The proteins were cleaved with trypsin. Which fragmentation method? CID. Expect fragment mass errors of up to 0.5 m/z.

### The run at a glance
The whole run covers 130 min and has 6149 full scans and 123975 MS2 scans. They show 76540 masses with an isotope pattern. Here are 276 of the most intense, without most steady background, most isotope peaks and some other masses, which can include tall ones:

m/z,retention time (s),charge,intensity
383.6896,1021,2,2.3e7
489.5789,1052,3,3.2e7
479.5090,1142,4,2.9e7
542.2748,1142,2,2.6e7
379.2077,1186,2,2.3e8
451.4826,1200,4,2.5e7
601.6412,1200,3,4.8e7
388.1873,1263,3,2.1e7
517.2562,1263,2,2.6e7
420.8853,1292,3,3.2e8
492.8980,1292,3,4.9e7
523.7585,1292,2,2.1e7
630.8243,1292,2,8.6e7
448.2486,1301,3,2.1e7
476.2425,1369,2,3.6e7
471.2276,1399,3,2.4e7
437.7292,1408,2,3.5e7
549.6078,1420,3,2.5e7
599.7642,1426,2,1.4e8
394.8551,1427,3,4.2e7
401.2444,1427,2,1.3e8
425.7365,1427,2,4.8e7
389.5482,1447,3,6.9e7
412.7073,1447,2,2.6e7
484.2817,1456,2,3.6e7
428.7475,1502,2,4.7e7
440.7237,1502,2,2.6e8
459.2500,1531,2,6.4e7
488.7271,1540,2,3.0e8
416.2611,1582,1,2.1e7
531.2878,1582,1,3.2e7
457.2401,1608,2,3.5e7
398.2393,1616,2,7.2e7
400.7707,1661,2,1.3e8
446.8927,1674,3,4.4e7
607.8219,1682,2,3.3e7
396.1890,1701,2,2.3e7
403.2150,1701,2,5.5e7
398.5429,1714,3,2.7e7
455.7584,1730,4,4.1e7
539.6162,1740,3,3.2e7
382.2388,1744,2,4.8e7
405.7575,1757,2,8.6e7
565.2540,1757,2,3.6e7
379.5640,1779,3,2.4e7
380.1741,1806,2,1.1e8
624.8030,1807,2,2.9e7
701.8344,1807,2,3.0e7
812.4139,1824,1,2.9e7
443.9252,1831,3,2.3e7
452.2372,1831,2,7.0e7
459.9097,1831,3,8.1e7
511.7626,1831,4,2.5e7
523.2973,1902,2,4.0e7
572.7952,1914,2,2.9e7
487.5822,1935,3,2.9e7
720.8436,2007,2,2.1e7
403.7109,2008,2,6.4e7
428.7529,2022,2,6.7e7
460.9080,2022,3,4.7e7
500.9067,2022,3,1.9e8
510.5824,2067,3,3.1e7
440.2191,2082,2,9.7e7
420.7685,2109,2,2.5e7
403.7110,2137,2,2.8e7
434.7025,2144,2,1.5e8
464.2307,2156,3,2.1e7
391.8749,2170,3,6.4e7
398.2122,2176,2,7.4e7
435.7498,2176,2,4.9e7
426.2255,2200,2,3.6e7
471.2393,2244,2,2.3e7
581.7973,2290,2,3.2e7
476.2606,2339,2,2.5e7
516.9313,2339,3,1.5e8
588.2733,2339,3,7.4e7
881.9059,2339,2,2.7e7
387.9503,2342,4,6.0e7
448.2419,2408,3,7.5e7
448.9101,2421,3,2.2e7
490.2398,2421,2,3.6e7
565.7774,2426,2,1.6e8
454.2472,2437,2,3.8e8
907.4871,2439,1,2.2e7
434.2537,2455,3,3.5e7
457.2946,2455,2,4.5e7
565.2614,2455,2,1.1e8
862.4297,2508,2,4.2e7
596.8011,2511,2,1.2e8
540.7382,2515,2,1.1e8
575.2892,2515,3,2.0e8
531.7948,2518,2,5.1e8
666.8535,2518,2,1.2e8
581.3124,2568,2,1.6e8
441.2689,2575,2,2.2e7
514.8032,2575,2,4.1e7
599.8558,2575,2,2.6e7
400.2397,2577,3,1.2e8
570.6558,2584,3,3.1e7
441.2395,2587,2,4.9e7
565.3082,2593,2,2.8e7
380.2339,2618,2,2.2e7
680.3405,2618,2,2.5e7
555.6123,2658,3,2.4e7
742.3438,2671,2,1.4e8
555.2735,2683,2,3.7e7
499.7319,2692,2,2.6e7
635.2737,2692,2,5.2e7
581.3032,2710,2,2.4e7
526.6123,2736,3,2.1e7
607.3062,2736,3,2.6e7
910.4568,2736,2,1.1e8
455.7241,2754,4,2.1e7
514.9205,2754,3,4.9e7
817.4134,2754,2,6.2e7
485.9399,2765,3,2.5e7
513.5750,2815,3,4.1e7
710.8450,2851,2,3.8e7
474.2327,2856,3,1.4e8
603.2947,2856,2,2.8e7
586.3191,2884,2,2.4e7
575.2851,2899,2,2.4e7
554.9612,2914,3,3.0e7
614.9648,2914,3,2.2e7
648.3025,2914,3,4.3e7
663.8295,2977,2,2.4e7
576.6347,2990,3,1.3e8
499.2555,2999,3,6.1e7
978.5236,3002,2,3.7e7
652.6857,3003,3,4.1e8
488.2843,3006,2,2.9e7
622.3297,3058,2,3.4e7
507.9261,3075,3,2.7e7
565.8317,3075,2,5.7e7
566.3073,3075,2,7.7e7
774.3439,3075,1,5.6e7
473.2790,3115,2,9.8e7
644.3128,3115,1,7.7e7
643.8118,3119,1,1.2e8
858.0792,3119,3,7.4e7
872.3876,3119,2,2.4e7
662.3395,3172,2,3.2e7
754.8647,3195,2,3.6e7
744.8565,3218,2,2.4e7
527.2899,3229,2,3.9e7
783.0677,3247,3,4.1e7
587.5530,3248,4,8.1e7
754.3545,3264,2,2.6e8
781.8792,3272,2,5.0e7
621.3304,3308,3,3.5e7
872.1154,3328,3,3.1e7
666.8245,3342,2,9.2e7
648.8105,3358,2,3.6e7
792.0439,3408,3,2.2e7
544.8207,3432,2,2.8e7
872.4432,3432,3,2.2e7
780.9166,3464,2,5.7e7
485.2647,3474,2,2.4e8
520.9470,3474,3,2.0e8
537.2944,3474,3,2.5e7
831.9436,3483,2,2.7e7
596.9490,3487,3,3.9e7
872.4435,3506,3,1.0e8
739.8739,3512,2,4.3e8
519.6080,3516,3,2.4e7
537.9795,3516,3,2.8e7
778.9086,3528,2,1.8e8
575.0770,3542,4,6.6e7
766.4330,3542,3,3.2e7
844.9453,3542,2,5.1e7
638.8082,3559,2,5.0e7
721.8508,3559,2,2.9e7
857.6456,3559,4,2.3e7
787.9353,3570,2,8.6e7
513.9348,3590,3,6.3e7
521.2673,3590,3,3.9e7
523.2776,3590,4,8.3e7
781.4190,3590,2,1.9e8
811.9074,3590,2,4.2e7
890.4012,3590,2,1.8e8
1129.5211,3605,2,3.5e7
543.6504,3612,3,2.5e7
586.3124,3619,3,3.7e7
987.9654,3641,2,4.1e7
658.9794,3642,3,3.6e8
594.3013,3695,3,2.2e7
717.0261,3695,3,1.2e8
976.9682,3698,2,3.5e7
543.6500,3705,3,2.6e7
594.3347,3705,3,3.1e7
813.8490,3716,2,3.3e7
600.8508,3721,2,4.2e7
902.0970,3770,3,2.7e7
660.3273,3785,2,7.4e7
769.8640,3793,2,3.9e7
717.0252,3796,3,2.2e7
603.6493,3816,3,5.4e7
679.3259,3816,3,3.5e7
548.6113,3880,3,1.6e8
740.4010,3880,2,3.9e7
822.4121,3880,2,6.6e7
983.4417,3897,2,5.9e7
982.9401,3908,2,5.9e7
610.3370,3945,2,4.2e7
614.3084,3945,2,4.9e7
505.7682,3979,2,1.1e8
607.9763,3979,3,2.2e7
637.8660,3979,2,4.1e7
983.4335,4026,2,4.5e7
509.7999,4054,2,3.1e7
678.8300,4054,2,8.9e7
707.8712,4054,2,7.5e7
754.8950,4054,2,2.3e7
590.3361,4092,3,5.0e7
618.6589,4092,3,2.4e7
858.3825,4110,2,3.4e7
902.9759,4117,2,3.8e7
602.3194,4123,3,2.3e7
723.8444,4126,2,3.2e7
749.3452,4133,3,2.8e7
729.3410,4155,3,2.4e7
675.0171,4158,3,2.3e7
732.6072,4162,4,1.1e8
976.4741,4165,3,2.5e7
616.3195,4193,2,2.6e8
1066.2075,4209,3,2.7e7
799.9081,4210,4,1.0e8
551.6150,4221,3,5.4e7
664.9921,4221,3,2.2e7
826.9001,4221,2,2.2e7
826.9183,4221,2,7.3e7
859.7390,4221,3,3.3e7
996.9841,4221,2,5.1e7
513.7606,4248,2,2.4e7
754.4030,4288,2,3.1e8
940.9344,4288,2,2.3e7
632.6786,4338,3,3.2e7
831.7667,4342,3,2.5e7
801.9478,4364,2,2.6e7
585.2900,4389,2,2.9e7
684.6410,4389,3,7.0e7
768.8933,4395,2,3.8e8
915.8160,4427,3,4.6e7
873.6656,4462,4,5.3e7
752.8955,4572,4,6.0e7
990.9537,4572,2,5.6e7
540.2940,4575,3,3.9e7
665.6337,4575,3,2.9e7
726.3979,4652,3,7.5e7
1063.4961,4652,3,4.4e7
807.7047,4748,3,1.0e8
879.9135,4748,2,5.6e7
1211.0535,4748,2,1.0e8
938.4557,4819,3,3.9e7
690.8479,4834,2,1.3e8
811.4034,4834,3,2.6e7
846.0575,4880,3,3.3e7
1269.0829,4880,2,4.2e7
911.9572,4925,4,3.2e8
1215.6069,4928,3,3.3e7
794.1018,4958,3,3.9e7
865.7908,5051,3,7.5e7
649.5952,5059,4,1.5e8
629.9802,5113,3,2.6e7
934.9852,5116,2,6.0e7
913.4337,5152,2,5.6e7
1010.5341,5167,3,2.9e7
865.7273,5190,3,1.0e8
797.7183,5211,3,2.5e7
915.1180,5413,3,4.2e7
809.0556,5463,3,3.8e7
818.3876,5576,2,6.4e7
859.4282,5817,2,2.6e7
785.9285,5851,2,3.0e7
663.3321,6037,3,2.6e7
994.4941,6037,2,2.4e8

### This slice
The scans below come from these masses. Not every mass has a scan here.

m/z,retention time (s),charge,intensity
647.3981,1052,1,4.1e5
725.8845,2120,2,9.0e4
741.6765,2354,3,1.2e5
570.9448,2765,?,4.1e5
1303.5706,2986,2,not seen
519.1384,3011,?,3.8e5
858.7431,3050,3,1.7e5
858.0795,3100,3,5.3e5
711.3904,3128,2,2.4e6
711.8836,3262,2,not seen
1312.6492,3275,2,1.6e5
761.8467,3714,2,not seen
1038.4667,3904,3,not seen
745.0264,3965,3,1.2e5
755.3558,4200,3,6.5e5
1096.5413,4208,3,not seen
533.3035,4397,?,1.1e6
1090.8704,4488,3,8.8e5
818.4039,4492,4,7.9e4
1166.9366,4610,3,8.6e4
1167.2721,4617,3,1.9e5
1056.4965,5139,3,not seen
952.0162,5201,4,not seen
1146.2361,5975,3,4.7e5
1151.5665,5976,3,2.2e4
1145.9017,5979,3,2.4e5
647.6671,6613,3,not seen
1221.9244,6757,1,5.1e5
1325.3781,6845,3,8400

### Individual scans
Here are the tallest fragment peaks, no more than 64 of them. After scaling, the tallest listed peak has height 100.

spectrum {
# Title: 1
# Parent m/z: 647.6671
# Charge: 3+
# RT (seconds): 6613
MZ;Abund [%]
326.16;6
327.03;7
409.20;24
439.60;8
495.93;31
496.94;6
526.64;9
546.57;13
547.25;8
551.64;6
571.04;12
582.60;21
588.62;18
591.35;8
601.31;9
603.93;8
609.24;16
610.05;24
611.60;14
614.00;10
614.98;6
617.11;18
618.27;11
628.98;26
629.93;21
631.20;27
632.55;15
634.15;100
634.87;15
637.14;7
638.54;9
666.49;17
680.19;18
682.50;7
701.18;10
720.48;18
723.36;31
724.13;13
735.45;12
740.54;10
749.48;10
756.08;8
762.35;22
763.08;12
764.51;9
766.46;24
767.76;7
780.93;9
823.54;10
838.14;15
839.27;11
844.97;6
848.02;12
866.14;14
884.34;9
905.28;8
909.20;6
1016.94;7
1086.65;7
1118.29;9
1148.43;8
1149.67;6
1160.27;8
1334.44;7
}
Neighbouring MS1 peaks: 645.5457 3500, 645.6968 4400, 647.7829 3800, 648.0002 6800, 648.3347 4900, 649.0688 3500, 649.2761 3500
Assignment: MDLMSALSLGELALSFSR
ID confidence: firm
Ion assignments:
mz,ion
723.36,b14++
495.93,y4
631.20,b12++ or b6-H2O
409.20,y3
762.35,b7
680.19,y6
609.24,y5
848.02,y16++
884.34,b17++
1148.43,b11
547.25,y10++
591.35,y5-H2O
682.50,y13++
496.94,y4 isotope

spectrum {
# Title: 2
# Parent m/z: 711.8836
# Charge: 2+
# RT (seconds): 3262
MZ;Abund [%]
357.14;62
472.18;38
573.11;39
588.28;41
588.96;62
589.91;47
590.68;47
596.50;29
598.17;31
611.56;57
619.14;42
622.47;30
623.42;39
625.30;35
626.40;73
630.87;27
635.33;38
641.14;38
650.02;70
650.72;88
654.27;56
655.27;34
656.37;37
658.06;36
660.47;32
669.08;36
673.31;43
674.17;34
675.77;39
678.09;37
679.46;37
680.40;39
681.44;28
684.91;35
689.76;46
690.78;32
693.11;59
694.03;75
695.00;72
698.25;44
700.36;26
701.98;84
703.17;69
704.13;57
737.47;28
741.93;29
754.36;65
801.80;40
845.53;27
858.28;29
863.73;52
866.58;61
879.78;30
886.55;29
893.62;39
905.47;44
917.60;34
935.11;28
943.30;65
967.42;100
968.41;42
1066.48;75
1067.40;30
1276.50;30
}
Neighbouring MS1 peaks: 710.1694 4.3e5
Assignment: DLQVNVEHLVQ(+0.98)K
ID confidence: firm
Ion assignments:
mz,ion
967.42,y8
1066.48,y9
754.36,y6
357.14,b3
654.27,y11++
968.41,y8 isotope
625.30,y5
1067.40,y9 isotope
1276.50,b11
935.11,b8

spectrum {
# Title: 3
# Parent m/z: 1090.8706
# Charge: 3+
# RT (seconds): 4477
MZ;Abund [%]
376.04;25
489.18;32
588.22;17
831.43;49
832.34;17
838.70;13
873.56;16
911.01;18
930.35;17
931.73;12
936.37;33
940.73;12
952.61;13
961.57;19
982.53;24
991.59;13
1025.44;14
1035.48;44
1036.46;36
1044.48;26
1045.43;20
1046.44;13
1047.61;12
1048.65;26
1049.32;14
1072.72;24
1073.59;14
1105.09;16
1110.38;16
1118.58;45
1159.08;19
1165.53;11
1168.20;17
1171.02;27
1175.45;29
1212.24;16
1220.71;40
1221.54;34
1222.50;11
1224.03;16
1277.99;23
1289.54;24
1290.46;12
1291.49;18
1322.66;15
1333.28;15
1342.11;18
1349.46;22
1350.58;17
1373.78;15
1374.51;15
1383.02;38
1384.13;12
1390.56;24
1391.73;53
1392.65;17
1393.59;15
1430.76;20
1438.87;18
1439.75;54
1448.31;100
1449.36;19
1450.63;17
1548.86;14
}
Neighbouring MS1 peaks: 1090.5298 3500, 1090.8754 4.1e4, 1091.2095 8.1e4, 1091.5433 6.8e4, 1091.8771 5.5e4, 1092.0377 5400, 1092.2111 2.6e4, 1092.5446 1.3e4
Assignment: LNDHFPLVVWQTGSGTQTNMNVNEVISNR
ID confidence: firm
Ion assignments:
mz,ion
1448.31,b26++
1391.73,b25++
831.43,y7
1118.58,y20++
1035.48,b9
1220.71,b22++
1036.46,b9 isotope
936.37,b8
489.18,y4
1175.45,y10
1171.02,b21++
1044.48,y9
1048.65,b19++
376.04,y3
1390.56,y12
982.53,b18-H2O++
1289.54,y11
1277.99,b23++
1349.46,b11
1045.43,y9 isotope
961.57,y18++
1159.08,y21-H2O++
911.01,y17++
1342.11,b24++
1450.63,b12
1168.20,y21++
1350.58,b11 isotope
832.34,y7 isotope
930.35,y8
588.22,y5
1105.09,b20-H2O++
1333.28,b24-H2O++
1322.66,y24++
1025.44,y19++
1548.86,b28++
991.59,b18++
838.70,y15++
940.73,b17++
1290.46,y11 isotope

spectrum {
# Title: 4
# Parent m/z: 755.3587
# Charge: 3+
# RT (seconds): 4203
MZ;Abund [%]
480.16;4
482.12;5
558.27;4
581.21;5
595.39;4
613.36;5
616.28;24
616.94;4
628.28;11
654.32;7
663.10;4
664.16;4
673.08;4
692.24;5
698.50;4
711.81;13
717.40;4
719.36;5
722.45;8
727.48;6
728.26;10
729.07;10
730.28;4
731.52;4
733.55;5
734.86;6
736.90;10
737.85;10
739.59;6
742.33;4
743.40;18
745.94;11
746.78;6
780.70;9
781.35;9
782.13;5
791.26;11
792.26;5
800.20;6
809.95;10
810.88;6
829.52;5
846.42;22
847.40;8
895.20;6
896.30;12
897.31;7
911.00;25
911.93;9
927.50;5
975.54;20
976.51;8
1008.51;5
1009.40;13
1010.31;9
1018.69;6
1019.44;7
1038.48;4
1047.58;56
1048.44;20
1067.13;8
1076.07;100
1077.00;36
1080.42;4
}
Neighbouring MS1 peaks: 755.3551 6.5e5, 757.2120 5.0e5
Assignment: IGGSEEMAWLQICEPTEKDK
ID confidence: good
Ion assignments:
mz,ion
1076.07,y19++
1047.58,y18++
911.00,y15++
846.42,y7 or y14++
975.54,y16++
780.70,y13++
717.40,y6

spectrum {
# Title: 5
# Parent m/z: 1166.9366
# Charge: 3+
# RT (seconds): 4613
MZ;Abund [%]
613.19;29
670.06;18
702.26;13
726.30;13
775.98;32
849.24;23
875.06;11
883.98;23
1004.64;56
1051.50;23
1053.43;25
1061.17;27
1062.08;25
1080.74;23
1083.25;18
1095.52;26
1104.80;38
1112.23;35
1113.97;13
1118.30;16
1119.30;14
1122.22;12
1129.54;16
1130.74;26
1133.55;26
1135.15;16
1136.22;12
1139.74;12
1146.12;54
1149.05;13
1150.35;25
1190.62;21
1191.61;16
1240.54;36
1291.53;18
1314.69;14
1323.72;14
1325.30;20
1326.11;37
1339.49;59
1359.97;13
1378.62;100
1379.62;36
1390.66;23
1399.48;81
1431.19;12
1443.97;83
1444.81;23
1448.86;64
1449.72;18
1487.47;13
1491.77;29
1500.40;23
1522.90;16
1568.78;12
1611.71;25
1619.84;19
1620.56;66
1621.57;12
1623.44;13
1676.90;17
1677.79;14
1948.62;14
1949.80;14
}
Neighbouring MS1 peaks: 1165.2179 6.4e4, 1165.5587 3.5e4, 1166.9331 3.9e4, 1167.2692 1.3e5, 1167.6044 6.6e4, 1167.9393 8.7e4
Assignment: SFQHLLQTLNRPDSELQLSTGNGLFVNNDLK
ID confidence: firm
Ion assignments:
mz,ion
1378.62,y13
1443.97,y26++
1399.48,b25++
1620.56,b29++
1448.86,b26++
1004.64,b17++
1146.12,b20-H2O++
1104.80,b19++
1326.11,b24++
1379.62,y13 isotope
1240.54,b22++
775.98,b13++
613.19,b5
1491.77,y14
1061.17,b18++
1095.52,b19-H2O++
1133.55,y10
1051.50,b9-NH3
883.98,b15++
1500.40,y27++
1080.74,b29+++ or y20++
849.24,y7
1190.62,y11
1619.84,y15
670.06,b11++ or b17+++
1291.53,y12
1676.90,b30++
1118.30,b30+++
1191.61,y11 isotope
702.26,y6
726.30,b6
1568.78,y28++
875.06,b15-H2O++

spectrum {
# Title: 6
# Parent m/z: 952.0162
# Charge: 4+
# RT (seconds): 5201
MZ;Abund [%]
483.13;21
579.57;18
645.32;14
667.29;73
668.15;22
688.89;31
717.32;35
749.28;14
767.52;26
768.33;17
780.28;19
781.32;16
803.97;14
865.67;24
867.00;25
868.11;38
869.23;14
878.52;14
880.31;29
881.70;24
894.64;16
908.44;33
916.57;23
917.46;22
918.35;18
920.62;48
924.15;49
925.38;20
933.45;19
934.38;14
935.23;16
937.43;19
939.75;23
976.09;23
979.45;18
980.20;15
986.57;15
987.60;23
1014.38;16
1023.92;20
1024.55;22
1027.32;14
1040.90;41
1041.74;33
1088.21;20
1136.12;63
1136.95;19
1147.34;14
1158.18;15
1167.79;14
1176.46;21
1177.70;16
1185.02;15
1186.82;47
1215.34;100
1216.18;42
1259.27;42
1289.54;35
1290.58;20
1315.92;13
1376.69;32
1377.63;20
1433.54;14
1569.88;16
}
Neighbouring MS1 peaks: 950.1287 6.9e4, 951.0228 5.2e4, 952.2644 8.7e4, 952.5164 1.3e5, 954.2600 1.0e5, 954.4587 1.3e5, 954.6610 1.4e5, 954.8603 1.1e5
Assignment: LPPGVDPAAVTSALSPEGVLSIQATPASAQAQLPSPPAAK
ID confidence: good
Ion assignments:
mz,ion
1215.34,y25++
667.29,y7
1136.12,b24++
924.15,y19++
1186.82,b25++
1289.54,b14
717.32,y15++
908.44,y9
1376.69,b15
688.89,b15++
668.15,y7 isotope
1024.55,y21++
1176.46,b13
483.13,y5
1290.58,b14 isotope
1377.63,b15 isotope
780.28,y8
979.45,y10
1569.88,b33++
1433.54,y15

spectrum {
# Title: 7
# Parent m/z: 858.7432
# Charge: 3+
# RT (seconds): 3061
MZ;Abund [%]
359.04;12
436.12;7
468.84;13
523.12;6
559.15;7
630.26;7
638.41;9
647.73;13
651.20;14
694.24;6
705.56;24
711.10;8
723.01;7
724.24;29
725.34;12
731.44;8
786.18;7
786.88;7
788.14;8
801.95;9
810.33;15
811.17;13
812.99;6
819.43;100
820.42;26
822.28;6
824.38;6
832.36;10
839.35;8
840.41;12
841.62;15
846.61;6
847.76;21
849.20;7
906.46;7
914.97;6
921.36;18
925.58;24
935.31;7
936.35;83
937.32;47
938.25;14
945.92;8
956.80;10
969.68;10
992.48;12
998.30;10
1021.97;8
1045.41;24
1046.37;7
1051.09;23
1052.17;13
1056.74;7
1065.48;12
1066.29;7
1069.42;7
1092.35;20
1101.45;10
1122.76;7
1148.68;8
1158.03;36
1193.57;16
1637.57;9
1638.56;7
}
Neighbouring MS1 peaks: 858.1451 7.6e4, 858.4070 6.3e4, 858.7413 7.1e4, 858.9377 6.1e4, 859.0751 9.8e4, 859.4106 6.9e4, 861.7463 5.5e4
Assignment: TDLNHENLKGGDDLDPN(+0.98)YVLSSR picked at isotope +1
ID confidence: good
Ion assignments:
mz,ion
819.43,b15++
936.35,y8
724.24,y6
925.58,b17++
705.56,b13++
468.84,y8++
647.73,b12++
1065.48,b9 or y19++
725.34,y6 isotope
998.30,b18-NH3++ or b18-H2O++
1637.57,b15
839.35,y7
1638.56,b15 isotope
1122.76,y20++
822.28,y7-NH3
824.38,b7

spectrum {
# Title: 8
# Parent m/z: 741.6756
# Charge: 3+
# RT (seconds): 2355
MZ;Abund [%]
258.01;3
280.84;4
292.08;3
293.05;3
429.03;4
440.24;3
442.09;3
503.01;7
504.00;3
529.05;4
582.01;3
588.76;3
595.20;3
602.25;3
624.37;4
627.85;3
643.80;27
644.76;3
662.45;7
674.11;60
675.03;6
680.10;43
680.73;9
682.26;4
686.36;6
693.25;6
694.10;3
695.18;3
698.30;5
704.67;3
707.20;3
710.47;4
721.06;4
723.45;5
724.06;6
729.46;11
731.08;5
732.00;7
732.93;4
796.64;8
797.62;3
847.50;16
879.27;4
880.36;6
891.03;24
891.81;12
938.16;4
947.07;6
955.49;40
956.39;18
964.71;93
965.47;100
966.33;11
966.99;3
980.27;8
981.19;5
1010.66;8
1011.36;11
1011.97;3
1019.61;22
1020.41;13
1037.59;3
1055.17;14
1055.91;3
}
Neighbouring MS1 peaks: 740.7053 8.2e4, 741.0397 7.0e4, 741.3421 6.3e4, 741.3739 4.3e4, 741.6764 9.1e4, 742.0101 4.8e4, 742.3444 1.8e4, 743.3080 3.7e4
Assignment: LAQESTMDTENDKQQLNEK picked at isotope +1
ID confidence: tentative
Close rivals: LAQ(+0.98)ESTMDTENDKQQLNEK, speculative; LAQESTMDTEN(+0.98)DKQQLNEK, speculative; LAQESTMDTENDKQ(+0.98)QLNEK, speculative
Ion assignments (first sequence):
mz,ion
674.11,y11++
680.10,y17+++
955.49,y16++
891.03,y15++
1019.61,y17++
847.50,y14++
1055.17,y18++
442.09,b4

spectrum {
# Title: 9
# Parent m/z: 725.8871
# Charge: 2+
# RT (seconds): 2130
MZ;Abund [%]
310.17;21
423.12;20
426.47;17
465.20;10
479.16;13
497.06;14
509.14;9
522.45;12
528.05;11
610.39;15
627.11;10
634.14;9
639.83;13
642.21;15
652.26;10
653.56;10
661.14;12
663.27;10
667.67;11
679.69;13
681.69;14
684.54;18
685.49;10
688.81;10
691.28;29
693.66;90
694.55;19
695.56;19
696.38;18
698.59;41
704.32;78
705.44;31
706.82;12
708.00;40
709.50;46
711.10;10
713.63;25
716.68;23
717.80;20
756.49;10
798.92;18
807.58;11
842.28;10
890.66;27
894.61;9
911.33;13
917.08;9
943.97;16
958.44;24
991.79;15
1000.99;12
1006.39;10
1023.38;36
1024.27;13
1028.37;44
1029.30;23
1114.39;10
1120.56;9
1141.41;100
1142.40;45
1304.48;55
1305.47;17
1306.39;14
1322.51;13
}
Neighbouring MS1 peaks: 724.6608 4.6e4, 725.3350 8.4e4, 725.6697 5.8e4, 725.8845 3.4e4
Assignment: RNQENISSVLYK
ID confidence: firm
Ion assignments:
mz,ion
1141.41,b10
1304.48,b11
1142.40,b10 isotope
1028.37,b9
716.68,prec-H2O++
1029.30,b9 isotope
310.17,y2
423.12,y3
1305.47,b11 isotope
642.21,b5
911.33,b8-H2O
522.45,y4
528.05,b4
842.28,b7

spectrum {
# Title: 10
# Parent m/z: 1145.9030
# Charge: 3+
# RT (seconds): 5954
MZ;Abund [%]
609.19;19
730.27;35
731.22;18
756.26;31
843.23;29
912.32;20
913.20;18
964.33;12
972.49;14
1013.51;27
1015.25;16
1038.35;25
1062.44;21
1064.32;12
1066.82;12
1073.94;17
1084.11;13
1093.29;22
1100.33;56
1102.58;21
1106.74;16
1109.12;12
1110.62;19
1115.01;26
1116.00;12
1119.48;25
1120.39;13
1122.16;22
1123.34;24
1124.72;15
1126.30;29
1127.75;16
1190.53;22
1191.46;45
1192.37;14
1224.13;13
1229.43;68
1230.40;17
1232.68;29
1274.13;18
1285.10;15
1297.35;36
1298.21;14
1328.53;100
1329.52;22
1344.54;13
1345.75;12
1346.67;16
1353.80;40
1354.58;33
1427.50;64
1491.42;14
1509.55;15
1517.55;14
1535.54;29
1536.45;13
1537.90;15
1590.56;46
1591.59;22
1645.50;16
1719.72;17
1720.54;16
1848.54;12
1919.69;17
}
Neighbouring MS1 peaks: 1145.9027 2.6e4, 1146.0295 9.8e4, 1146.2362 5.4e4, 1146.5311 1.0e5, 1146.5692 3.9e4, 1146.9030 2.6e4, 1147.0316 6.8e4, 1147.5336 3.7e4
Assignment: SAIRDNNPVVMLENELMYGVAFELPAEAQSK
ID confidence: good
Ion assignments:
mz,ion
1353.80,b24++
1297.35,b23++
730.27,y7
1232.68,b22++
843.23,y8
1119.48,y10
1123.34,b20++
1190.53,y11
1093.29,y29+++
731.22,y7 isotope
1073.94,b19++
1346.67,y13
1645.50,b30++
1537.90,b28++
1285.10,y23++
1509.55,y14
972.49,y9
1344.54,b24-H2O++
1120.39,y10 isotope
964.33,b17++

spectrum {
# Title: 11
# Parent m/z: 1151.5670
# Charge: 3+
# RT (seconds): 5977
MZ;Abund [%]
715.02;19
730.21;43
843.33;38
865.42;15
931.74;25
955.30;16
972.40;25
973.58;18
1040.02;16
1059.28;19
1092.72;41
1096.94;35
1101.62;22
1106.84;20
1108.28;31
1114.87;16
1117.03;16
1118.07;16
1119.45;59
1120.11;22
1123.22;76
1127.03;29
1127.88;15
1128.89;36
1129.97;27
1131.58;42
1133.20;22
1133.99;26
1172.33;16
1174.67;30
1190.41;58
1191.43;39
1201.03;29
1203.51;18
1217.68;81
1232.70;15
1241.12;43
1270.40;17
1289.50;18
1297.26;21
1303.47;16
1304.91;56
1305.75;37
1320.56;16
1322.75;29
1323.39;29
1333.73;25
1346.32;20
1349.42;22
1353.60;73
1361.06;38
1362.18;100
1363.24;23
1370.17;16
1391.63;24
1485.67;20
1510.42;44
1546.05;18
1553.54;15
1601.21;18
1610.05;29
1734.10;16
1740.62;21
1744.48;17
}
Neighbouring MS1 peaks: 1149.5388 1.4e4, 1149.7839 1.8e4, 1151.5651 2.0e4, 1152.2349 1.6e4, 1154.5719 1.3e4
Assignment: SAIRDNNPVVMLENELM(+15.99)YGVAFELPAEAQSK picked at isotope +1
ID confidence: speculative
Close rivals: SAIRDN(+0.98)NPVVMLENELM(+15.99)YGVAFELPAEAQSK, speculative; SAIRDNN(+0.98)PVVMLENELM(+15.99)YGVAFELPAEAQSK, speculative; SAIRDNNPVVMLEN(+0.98)ELM(+15.99)YGVAFELPAEAQSK, speculative
Ion assignments (first sequence):
mz,ion
1119.45,y10
1190.41,y11
1304.91,b23++
1510.42,b27++
730.21,y7
1131.58,b20++
1191.43,y11 isotope
843.33,y8
1610.05,b29++
972.40,y9
1546.05,b28++
973.58,y9 isotope
1289.50,y12
955.30,y9-NH3
1553.54,b14

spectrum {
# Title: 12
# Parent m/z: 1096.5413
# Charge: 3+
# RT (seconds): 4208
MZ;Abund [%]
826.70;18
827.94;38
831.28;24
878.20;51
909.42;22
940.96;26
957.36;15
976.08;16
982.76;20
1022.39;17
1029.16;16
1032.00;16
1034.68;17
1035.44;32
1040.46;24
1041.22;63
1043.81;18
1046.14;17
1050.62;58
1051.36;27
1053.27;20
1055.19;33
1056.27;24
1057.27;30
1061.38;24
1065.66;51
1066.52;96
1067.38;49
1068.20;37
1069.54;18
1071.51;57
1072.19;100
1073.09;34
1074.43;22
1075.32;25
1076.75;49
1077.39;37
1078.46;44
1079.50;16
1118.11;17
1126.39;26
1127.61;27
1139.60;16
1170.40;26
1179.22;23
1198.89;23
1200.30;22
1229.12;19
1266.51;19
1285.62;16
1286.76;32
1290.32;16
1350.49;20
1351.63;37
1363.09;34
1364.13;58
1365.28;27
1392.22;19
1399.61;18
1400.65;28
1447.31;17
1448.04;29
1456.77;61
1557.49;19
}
Assignment: unassigned

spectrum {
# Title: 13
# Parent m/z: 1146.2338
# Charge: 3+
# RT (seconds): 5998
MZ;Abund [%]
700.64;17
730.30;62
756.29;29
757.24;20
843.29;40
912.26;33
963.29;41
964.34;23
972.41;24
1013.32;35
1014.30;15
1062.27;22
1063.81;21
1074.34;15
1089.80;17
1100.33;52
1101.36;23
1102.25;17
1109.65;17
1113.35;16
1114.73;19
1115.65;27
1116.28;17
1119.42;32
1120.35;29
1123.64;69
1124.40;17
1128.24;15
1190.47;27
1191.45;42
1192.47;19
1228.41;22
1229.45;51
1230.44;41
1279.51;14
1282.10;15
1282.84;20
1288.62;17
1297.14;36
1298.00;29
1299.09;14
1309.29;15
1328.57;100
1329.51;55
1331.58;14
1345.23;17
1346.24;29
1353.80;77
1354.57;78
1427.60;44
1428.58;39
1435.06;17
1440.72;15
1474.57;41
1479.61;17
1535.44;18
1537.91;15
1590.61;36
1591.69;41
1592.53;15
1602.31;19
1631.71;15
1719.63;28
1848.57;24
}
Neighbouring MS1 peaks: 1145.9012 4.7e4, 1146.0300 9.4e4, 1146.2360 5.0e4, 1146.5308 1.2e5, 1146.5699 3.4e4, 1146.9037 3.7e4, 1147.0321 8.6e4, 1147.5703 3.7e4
Assignment: SAIRDNNPVVMLENELMYGVAFELPAEAQSK picked at isotope +1
ID confidence: fair
Close rivals: SAIRDN(+0.98)NPVVMLENELMYGVAFELPAEAQSK, speculative; SAIRDNN(+0.98)PVVMLENELMYGVAFELPAEAQSK, speculative
Ion assignments (first sequence):
mz,ion
1353.80,b24++
1123.64,b20++
730.30,y7
843.29,y8
1297.14,b23++
1119.42,y10
1190.47,y11
972.41,y9
1063.81,y19++
1074.34,b19++
1537.91,b28++

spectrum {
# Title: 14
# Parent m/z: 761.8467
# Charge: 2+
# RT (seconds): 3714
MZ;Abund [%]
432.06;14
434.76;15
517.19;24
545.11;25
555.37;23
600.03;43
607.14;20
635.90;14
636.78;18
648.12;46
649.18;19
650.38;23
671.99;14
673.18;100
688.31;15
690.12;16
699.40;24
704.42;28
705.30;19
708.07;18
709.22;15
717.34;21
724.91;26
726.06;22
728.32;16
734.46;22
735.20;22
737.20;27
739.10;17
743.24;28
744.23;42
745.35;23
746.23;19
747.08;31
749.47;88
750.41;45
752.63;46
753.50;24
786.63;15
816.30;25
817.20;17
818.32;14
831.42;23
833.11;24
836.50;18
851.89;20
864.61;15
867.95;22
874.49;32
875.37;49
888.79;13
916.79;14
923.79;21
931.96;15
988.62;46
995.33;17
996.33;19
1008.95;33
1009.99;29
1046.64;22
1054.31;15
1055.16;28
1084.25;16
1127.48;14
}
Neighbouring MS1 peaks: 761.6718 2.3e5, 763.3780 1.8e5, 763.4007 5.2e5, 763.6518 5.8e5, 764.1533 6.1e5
Assignment: QEDFELLCPDGTR
ID confidence: speculative
Ion assignments:
mz,ion
875.37,b7
648.12,y6
752.63,prec-H2O++
744.23,b6-H2O or y7-NH3
874.49,y8
545.11,y5

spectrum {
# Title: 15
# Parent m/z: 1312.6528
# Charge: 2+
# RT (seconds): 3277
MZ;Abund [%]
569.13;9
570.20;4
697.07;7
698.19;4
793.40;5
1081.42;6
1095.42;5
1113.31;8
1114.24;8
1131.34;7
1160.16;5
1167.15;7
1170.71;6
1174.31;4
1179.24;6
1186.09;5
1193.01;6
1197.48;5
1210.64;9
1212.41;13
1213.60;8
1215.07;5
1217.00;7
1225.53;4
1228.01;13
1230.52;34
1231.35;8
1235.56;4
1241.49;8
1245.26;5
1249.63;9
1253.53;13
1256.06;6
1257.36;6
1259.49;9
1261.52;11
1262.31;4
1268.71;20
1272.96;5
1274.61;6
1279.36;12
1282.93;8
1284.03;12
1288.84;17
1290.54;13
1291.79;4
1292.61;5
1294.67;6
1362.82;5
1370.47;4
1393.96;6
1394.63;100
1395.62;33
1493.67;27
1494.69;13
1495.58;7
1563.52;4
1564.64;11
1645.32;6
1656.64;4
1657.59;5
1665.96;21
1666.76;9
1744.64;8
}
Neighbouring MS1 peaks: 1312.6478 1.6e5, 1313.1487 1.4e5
Assignment: ETPATSSEGVTAVPSEISPSPPTPASK
ID confidence: good
Ion assignments:
mz,ion
1394.63,y14
1230.52,b13
1395.62,y14 isotope
1493.67,y15
1665.96,y17
1212.41,b13-H2O
1494.69,y15 isotope
1564.64,y16
1210.64,y12
569.13,b6-H2O
1231.35,b13 isotope
1213.60,b13-H2O isotope
1131.34,b12
1081.42,y11
570.20,b6-H2O isotope
1656.64,b17

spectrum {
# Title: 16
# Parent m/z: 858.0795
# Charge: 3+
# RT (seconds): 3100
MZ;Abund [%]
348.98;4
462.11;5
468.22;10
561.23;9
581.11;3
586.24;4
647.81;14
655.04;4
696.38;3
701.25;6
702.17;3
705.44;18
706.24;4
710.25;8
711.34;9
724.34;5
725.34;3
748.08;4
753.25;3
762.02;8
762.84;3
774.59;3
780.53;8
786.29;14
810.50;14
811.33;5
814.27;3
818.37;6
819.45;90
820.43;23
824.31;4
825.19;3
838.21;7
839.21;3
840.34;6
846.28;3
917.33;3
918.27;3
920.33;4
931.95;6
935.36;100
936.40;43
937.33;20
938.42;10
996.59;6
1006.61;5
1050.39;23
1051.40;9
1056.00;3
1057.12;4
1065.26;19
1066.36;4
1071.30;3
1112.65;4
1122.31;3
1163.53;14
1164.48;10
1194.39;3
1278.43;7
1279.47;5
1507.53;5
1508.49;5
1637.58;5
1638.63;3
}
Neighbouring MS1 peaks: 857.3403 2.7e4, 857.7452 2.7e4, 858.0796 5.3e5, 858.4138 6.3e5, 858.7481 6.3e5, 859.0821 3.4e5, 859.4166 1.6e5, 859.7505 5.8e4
Assignment: TDLNHENLKGGDDLDPNYVLSSR
ID confidence: firm
Ion assignments:
mz,ion
935.36,y8
819.45,b15++
936.40,y8 isotope
1050.39,y9
1065.26,y19++ or b9
705.44,b13++
810.50,b15-H2O++
1163.53,y10
786.29,y21+++
647.81,b12++
468.22,y8++
1164.48,y10 isotope
561.23,y5
1051.40,y9 isotope
710.25,b6
762.02,b14++
1278.43,y11
838.21,y7
818.37,y15++
996.59,y18++
931.95,y17++
1279.47,y11 isotope
1507.53,y14
1508.49,y14 isotope
1637.58,b15
462.11,y4
724.34,y6
920.33,b8-NH3
824.31,b7
348.98,y3
1112.65,b20++
581.11,b5
918.27,y8-NH3
1638.63,b15 isotope
839.21,y7 isotope
917.33,y8-H2O

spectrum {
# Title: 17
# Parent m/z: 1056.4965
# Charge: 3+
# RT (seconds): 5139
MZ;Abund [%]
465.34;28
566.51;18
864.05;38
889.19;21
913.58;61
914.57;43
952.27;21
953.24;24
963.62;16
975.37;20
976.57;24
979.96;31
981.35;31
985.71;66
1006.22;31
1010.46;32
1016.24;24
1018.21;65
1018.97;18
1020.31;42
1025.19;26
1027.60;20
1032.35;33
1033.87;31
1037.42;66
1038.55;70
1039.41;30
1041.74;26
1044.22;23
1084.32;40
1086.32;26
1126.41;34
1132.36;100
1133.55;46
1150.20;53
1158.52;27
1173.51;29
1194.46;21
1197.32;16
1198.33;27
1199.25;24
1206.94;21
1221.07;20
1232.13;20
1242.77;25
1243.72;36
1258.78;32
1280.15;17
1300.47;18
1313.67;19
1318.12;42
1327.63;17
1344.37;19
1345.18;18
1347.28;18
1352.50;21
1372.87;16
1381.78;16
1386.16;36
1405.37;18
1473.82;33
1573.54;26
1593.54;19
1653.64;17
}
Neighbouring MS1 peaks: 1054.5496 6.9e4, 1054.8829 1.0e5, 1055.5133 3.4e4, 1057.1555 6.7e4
Assignment: SQNINEGQNVLFSCEVSGEPSPEIEWFK
ID confidence: tentative
Ion assignments:
mz,ion
1132.36,y9
985.71,y17++
1018.21,b19++
1133.55,y9 isotope
1084.32,b10
1344.37,b12 or b25++
1405.37,y12
1300.47,y11-H2O
1280.15,b24++
1197.32,b11

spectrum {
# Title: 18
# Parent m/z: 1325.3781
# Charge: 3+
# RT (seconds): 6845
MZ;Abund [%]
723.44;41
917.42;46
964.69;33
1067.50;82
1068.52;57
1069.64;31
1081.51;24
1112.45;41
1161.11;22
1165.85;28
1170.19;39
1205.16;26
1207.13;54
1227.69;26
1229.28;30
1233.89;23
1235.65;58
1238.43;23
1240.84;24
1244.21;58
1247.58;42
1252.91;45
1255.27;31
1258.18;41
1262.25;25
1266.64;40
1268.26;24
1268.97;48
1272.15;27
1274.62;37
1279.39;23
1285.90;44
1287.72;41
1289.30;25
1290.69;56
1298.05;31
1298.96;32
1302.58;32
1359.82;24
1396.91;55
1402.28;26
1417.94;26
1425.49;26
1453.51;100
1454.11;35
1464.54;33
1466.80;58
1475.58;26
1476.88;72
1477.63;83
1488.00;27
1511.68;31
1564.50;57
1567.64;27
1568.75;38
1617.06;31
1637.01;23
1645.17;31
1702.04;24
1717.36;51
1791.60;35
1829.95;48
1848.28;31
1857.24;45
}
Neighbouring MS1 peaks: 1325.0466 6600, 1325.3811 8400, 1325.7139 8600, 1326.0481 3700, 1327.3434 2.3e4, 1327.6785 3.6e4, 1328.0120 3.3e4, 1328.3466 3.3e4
Assignment: FYTDPVEAVKDIPNGATLLVGGFGLC(+57.02)GIPEN(+0.98)LIGALLK picked at isotope +1
ID confidence: speculative
Ion assignments:
mz,ion
1453.51,b28++
1396.91,b27++
1829.95,y18
1857.24,b36++
723.44,b6
1568.75,y15
1511.68,y14
1298.05,y26++
1475.58,b13
1289.30,y26-H2O++
1240.84,y25-H2O++
1279.39,b25-H2O++
1238.43,y12

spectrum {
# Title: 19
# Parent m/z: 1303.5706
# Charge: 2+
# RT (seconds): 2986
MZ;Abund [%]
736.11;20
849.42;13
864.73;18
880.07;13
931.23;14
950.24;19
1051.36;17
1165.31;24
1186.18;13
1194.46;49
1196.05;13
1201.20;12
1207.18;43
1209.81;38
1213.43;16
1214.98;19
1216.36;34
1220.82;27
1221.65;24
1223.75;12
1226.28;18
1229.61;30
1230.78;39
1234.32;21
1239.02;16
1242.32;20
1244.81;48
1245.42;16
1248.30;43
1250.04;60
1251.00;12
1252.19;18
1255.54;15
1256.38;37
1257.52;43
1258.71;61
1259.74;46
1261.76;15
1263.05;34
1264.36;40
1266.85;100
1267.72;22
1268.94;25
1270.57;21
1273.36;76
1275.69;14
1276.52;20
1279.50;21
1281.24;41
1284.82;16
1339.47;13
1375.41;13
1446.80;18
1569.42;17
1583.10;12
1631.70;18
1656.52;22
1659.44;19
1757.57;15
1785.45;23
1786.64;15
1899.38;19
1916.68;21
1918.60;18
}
Assignment: SSSSVQLMESSESTNTTIEDEDTK picked at isotope +1
ID confidence: good
Ion assignments:
mz,ion
1216.36,y22++
1165.31,y10
1785.45,y16
1656.52,y15
1234.32,b12-H2O
1916.68,y17
736.11,y6
950.24,y8
1252.19,b12
1051.36,y9
1569.42,y14
1786.64,y16 isotope
931.23,b9-H2O
849.42,y7
1339.47,b13

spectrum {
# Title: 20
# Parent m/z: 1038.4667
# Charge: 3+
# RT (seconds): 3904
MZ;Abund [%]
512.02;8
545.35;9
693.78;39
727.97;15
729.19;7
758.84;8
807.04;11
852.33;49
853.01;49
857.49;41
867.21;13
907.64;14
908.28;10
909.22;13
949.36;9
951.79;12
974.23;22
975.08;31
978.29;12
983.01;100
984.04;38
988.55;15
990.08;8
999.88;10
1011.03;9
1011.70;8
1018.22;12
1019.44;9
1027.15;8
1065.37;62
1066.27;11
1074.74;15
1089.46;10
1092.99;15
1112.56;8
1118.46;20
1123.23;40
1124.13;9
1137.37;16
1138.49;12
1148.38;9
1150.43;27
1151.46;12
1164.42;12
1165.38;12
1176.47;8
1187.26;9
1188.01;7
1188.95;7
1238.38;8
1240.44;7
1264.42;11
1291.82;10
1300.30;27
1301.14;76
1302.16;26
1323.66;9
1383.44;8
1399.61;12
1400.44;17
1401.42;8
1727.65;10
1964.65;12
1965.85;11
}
Assignment: S(+79.97)NSVDTGPSSSLSTPTEPLSPTSSLGEERN
ID confidence: tentative
Close rivals: SNS(+79.97)VDTGPSSSLSTPTEPLSPTSSLGEERN, speculative; SNSVDT(+79.97)GPSSSLSTPTEPLSPTSSLGEERN, speculative
The site of the modification is ambiguous.
Ion assignments (first sequence):
mz,ion
857.49,y16++
693.78,y13++
1150.43,b24-H3PO4++
1400.44,b14
1399.61,b15-H3PO4
951.79,y18++
1089.46,y10
1727.65,b17
908.28,y17++ or b9-NH3
1323.66,y26++
545.35,y10++
1187.26,y23++
1383.44,b14-NH3
1401.42,b14 isotope
1176.47,y11
758.84,y14++

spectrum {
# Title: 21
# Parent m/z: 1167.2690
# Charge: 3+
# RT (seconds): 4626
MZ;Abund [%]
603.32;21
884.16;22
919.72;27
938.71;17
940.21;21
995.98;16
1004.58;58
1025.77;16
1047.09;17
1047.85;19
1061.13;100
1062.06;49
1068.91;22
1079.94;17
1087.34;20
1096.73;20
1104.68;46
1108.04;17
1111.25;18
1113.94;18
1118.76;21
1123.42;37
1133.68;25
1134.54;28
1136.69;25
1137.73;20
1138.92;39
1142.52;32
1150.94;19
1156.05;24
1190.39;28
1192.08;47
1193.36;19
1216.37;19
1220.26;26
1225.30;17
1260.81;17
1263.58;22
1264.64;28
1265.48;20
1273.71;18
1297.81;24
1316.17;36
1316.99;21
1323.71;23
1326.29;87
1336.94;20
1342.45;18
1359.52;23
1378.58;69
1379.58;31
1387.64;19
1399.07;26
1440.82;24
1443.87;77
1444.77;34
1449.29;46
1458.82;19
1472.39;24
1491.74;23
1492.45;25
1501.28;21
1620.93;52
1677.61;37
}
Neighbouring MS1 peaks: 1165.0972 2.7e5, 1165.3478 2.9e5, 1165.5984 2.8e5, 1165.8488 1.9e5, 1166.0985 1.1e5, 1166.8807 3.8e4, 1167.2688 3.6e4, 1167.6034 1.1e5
Compared with scan 5, the neutral mass is about 1.00 Da heavier. Recurring here: scan 5's b15++, b17++, b18++, b19++, b24++, b26++ and b30+++.
Assignment: SFQHLLQTLNRPDSELQLSTGN(+0.98)GLFVNNDLK
ID confidence: fair
Close rivals: SFQHLLQTLN(+0.98)RPDSELQLSTGNGLFVNNDLK, speculative; SFQHLLQTLNRPDSELQ(+0.98)LSTGNGLFVNNDLK, speculative
The site of the modification is ambiguous.
Ion assignments (first sequence):
mz,ion
1061.13,b18++
1326.29,b24++
1004.58,b17++
1620.93,y15 or b29++
1449.29,b26++
1104.68,b19++
1677.61,b30++
1134.54,y10
1323.71,y24++
884.16,b15++
603.32,y5
1118.76,b30+++
1501.28,y27++
1387.64,y25++
1260.81,b23-H2O++

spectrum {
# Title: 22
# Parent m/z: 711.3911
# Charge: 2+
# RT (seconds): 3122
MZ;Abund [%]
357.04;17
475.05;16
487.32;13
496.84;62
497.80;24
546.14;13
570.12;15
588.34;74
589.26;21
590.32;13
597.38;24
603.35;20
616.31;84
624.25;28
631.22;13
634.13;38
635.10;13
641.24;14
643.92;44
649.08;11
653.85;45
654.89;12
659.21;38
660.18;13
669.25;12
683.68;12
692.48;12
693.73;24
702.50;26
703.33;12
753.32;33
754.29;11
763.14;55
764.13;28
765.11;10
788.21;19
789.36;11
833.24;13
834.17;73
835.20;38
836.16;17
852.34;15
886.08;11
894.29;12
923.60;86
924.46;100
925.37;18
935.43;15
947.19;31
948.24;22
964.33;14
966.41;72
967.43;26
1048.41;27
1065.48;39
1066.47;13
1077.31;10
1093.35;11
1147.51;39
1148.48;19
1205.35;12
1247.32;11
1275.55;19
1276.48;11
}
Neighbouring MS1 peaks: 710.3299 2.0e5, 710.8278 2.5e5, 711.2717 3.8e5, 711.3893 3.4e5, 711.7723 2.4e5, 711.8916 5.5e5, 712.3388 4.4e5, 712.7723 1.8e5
Relative to scan 2, this peptide measures about 0.98 Da lighter. Recurring here: scan 2's b3, b8 and y11++.
Assignment: DLQVNVEHLVQK
ID confidence: firm
Ion assignments:
mz,ion
966.41,y8
653.85,y11++
1065.48,y9
1147.51,b10
753.32,y6
624.25,y5
1048.41,b9
702.50,prec-H2O++
967.43,y8 isotope
597.38,y10++
1148.48,b10 isotope
1275.55,b11
357.04,b3
852.34,y7
935.43,b8
570.12,b5
641.24,a6
1066.47,y9 isotope
487.32,y4
669.25,b6
754.29,y6 isotope
1276.48,b11 isotope

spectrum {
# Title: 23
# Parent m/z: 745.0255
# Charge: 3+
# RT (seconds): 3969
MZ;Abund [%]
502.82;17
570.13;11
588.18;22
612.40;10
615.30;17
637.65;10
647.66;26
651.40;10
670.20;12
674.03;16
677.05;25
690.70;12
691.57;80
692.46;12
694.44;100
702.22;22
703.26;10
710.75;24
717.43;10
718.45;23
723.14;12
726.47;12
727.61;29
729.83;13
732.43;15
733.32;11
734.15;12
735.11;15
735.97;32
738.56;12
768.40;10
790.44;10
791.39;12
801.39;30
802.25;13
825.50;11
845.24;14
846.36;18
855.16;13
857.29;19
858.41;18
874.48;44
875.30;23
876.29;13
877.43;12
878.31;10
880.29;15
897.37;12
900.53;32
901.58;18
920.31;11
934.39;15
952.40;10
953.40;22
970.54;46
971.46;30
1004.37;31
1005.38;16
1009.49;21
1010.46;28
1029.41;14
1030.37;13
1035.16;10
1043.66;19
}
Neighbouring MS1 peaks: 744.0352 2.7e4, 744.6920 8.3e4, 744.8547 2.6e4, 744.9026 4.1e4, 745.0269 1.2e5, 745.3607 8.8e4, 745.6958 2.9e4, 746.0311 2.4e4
Assignment: YETEKNN(+0.98)GAGYFLEHLAFK picked at isotope +1
ID confidence: fair
Close rivals: YETEKN(+0.98)NGAGYFLEHLAFK picked at isotope +1, speculative
Ion assignments (first sequence):
mz,ion
735.97,b13-H2O++
1004.37,y8
677.05,y12++
857.29,y7
1043.66,b18++
615.30,y5
1005.38,y8 isotope
880.29,b7
934.39,b16++
791.39,y14++
651.40,b5

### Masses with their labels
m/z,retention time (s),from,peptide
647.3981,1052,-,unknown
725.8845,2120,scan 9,RNQENISSVLYK
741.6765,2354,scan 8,LAQESTMDTENDKQQLNEK picked at isotope +1 (uncertain)
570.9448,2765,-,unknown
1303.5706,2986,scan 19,SSSSVQLMESSESTNTTIEDEDTK picked at isotope +1
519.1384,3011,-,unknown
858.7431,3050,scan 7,TDLNHENLKGGDDLDPN(+0.98)YVLSSR picked at isotope +1
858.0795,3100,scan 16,TDLNHENLKGGDDLDPNYVLSSR
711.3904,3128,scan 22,DLQVNVEHLVQK
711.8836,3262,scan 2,DLQVNVEHLVQ(+0.98)K
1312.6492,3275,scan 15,ETPATSSEGVTAVPSEISPSPPTPASK
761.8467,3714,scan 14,QEDFELLCPDGTR (only a guess)
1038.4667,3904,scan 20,S(+79.97)NSVDTGPSSSLSTPTEPLSPTSSLGEERN (only a guess)
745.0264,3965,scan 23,YETEKNN(+0.98)GAGYFLEHLAFK picked at isotope +1 (uncertain)
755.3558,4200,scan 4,IGGSEEMAWLQICEPTEKDK
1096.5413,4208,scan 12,unknown
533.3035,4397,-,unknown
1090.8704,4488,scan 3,LNDHFPLVVWQTGSGTQTNMNVNEVISNR
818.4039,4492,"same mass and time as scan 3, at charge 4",LNDHFPLVVWQTGSGTQTNMNVNEVISNR
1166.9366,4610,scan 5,SFQHLLQTLNRPDSELQLSTGNGLFVNNDLK
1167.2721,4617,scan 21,SFQHLLQTLNRPDSELQLSTGN(+0.98)GLFVNNDLK (site uncertain)
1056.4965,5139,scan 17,SQNINEGQNVLFSCEVSGEPSPEIEWFK (uncertain)
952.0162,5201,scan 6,LPPGVDPAAVTSALSPEGVLSIQATPASAQAQLPSPPAAK
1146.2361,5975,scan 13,SAIRDNNPVVMLENELMYGVAFELPAEAQSK picked at isotope +1 (modification uncertain)
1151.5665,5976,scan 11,SAIRDNNPVVMLENELM(+15.99)YGVAFELPAEAQSK picked at isotope +1 (only a guess)
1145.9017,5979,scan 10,SAIRDNNPVVMLENELMYGVAFELPAEAQSK
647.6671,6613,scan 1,MDLMSALSLGELALSFSR
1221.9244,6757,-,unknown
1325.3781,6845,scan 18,FYTDPVEAVKDIPNGATLLVGGFGLC(+57.02)GIPEN(+0.98)LIGALLK picked at isotope +1 (only a guess)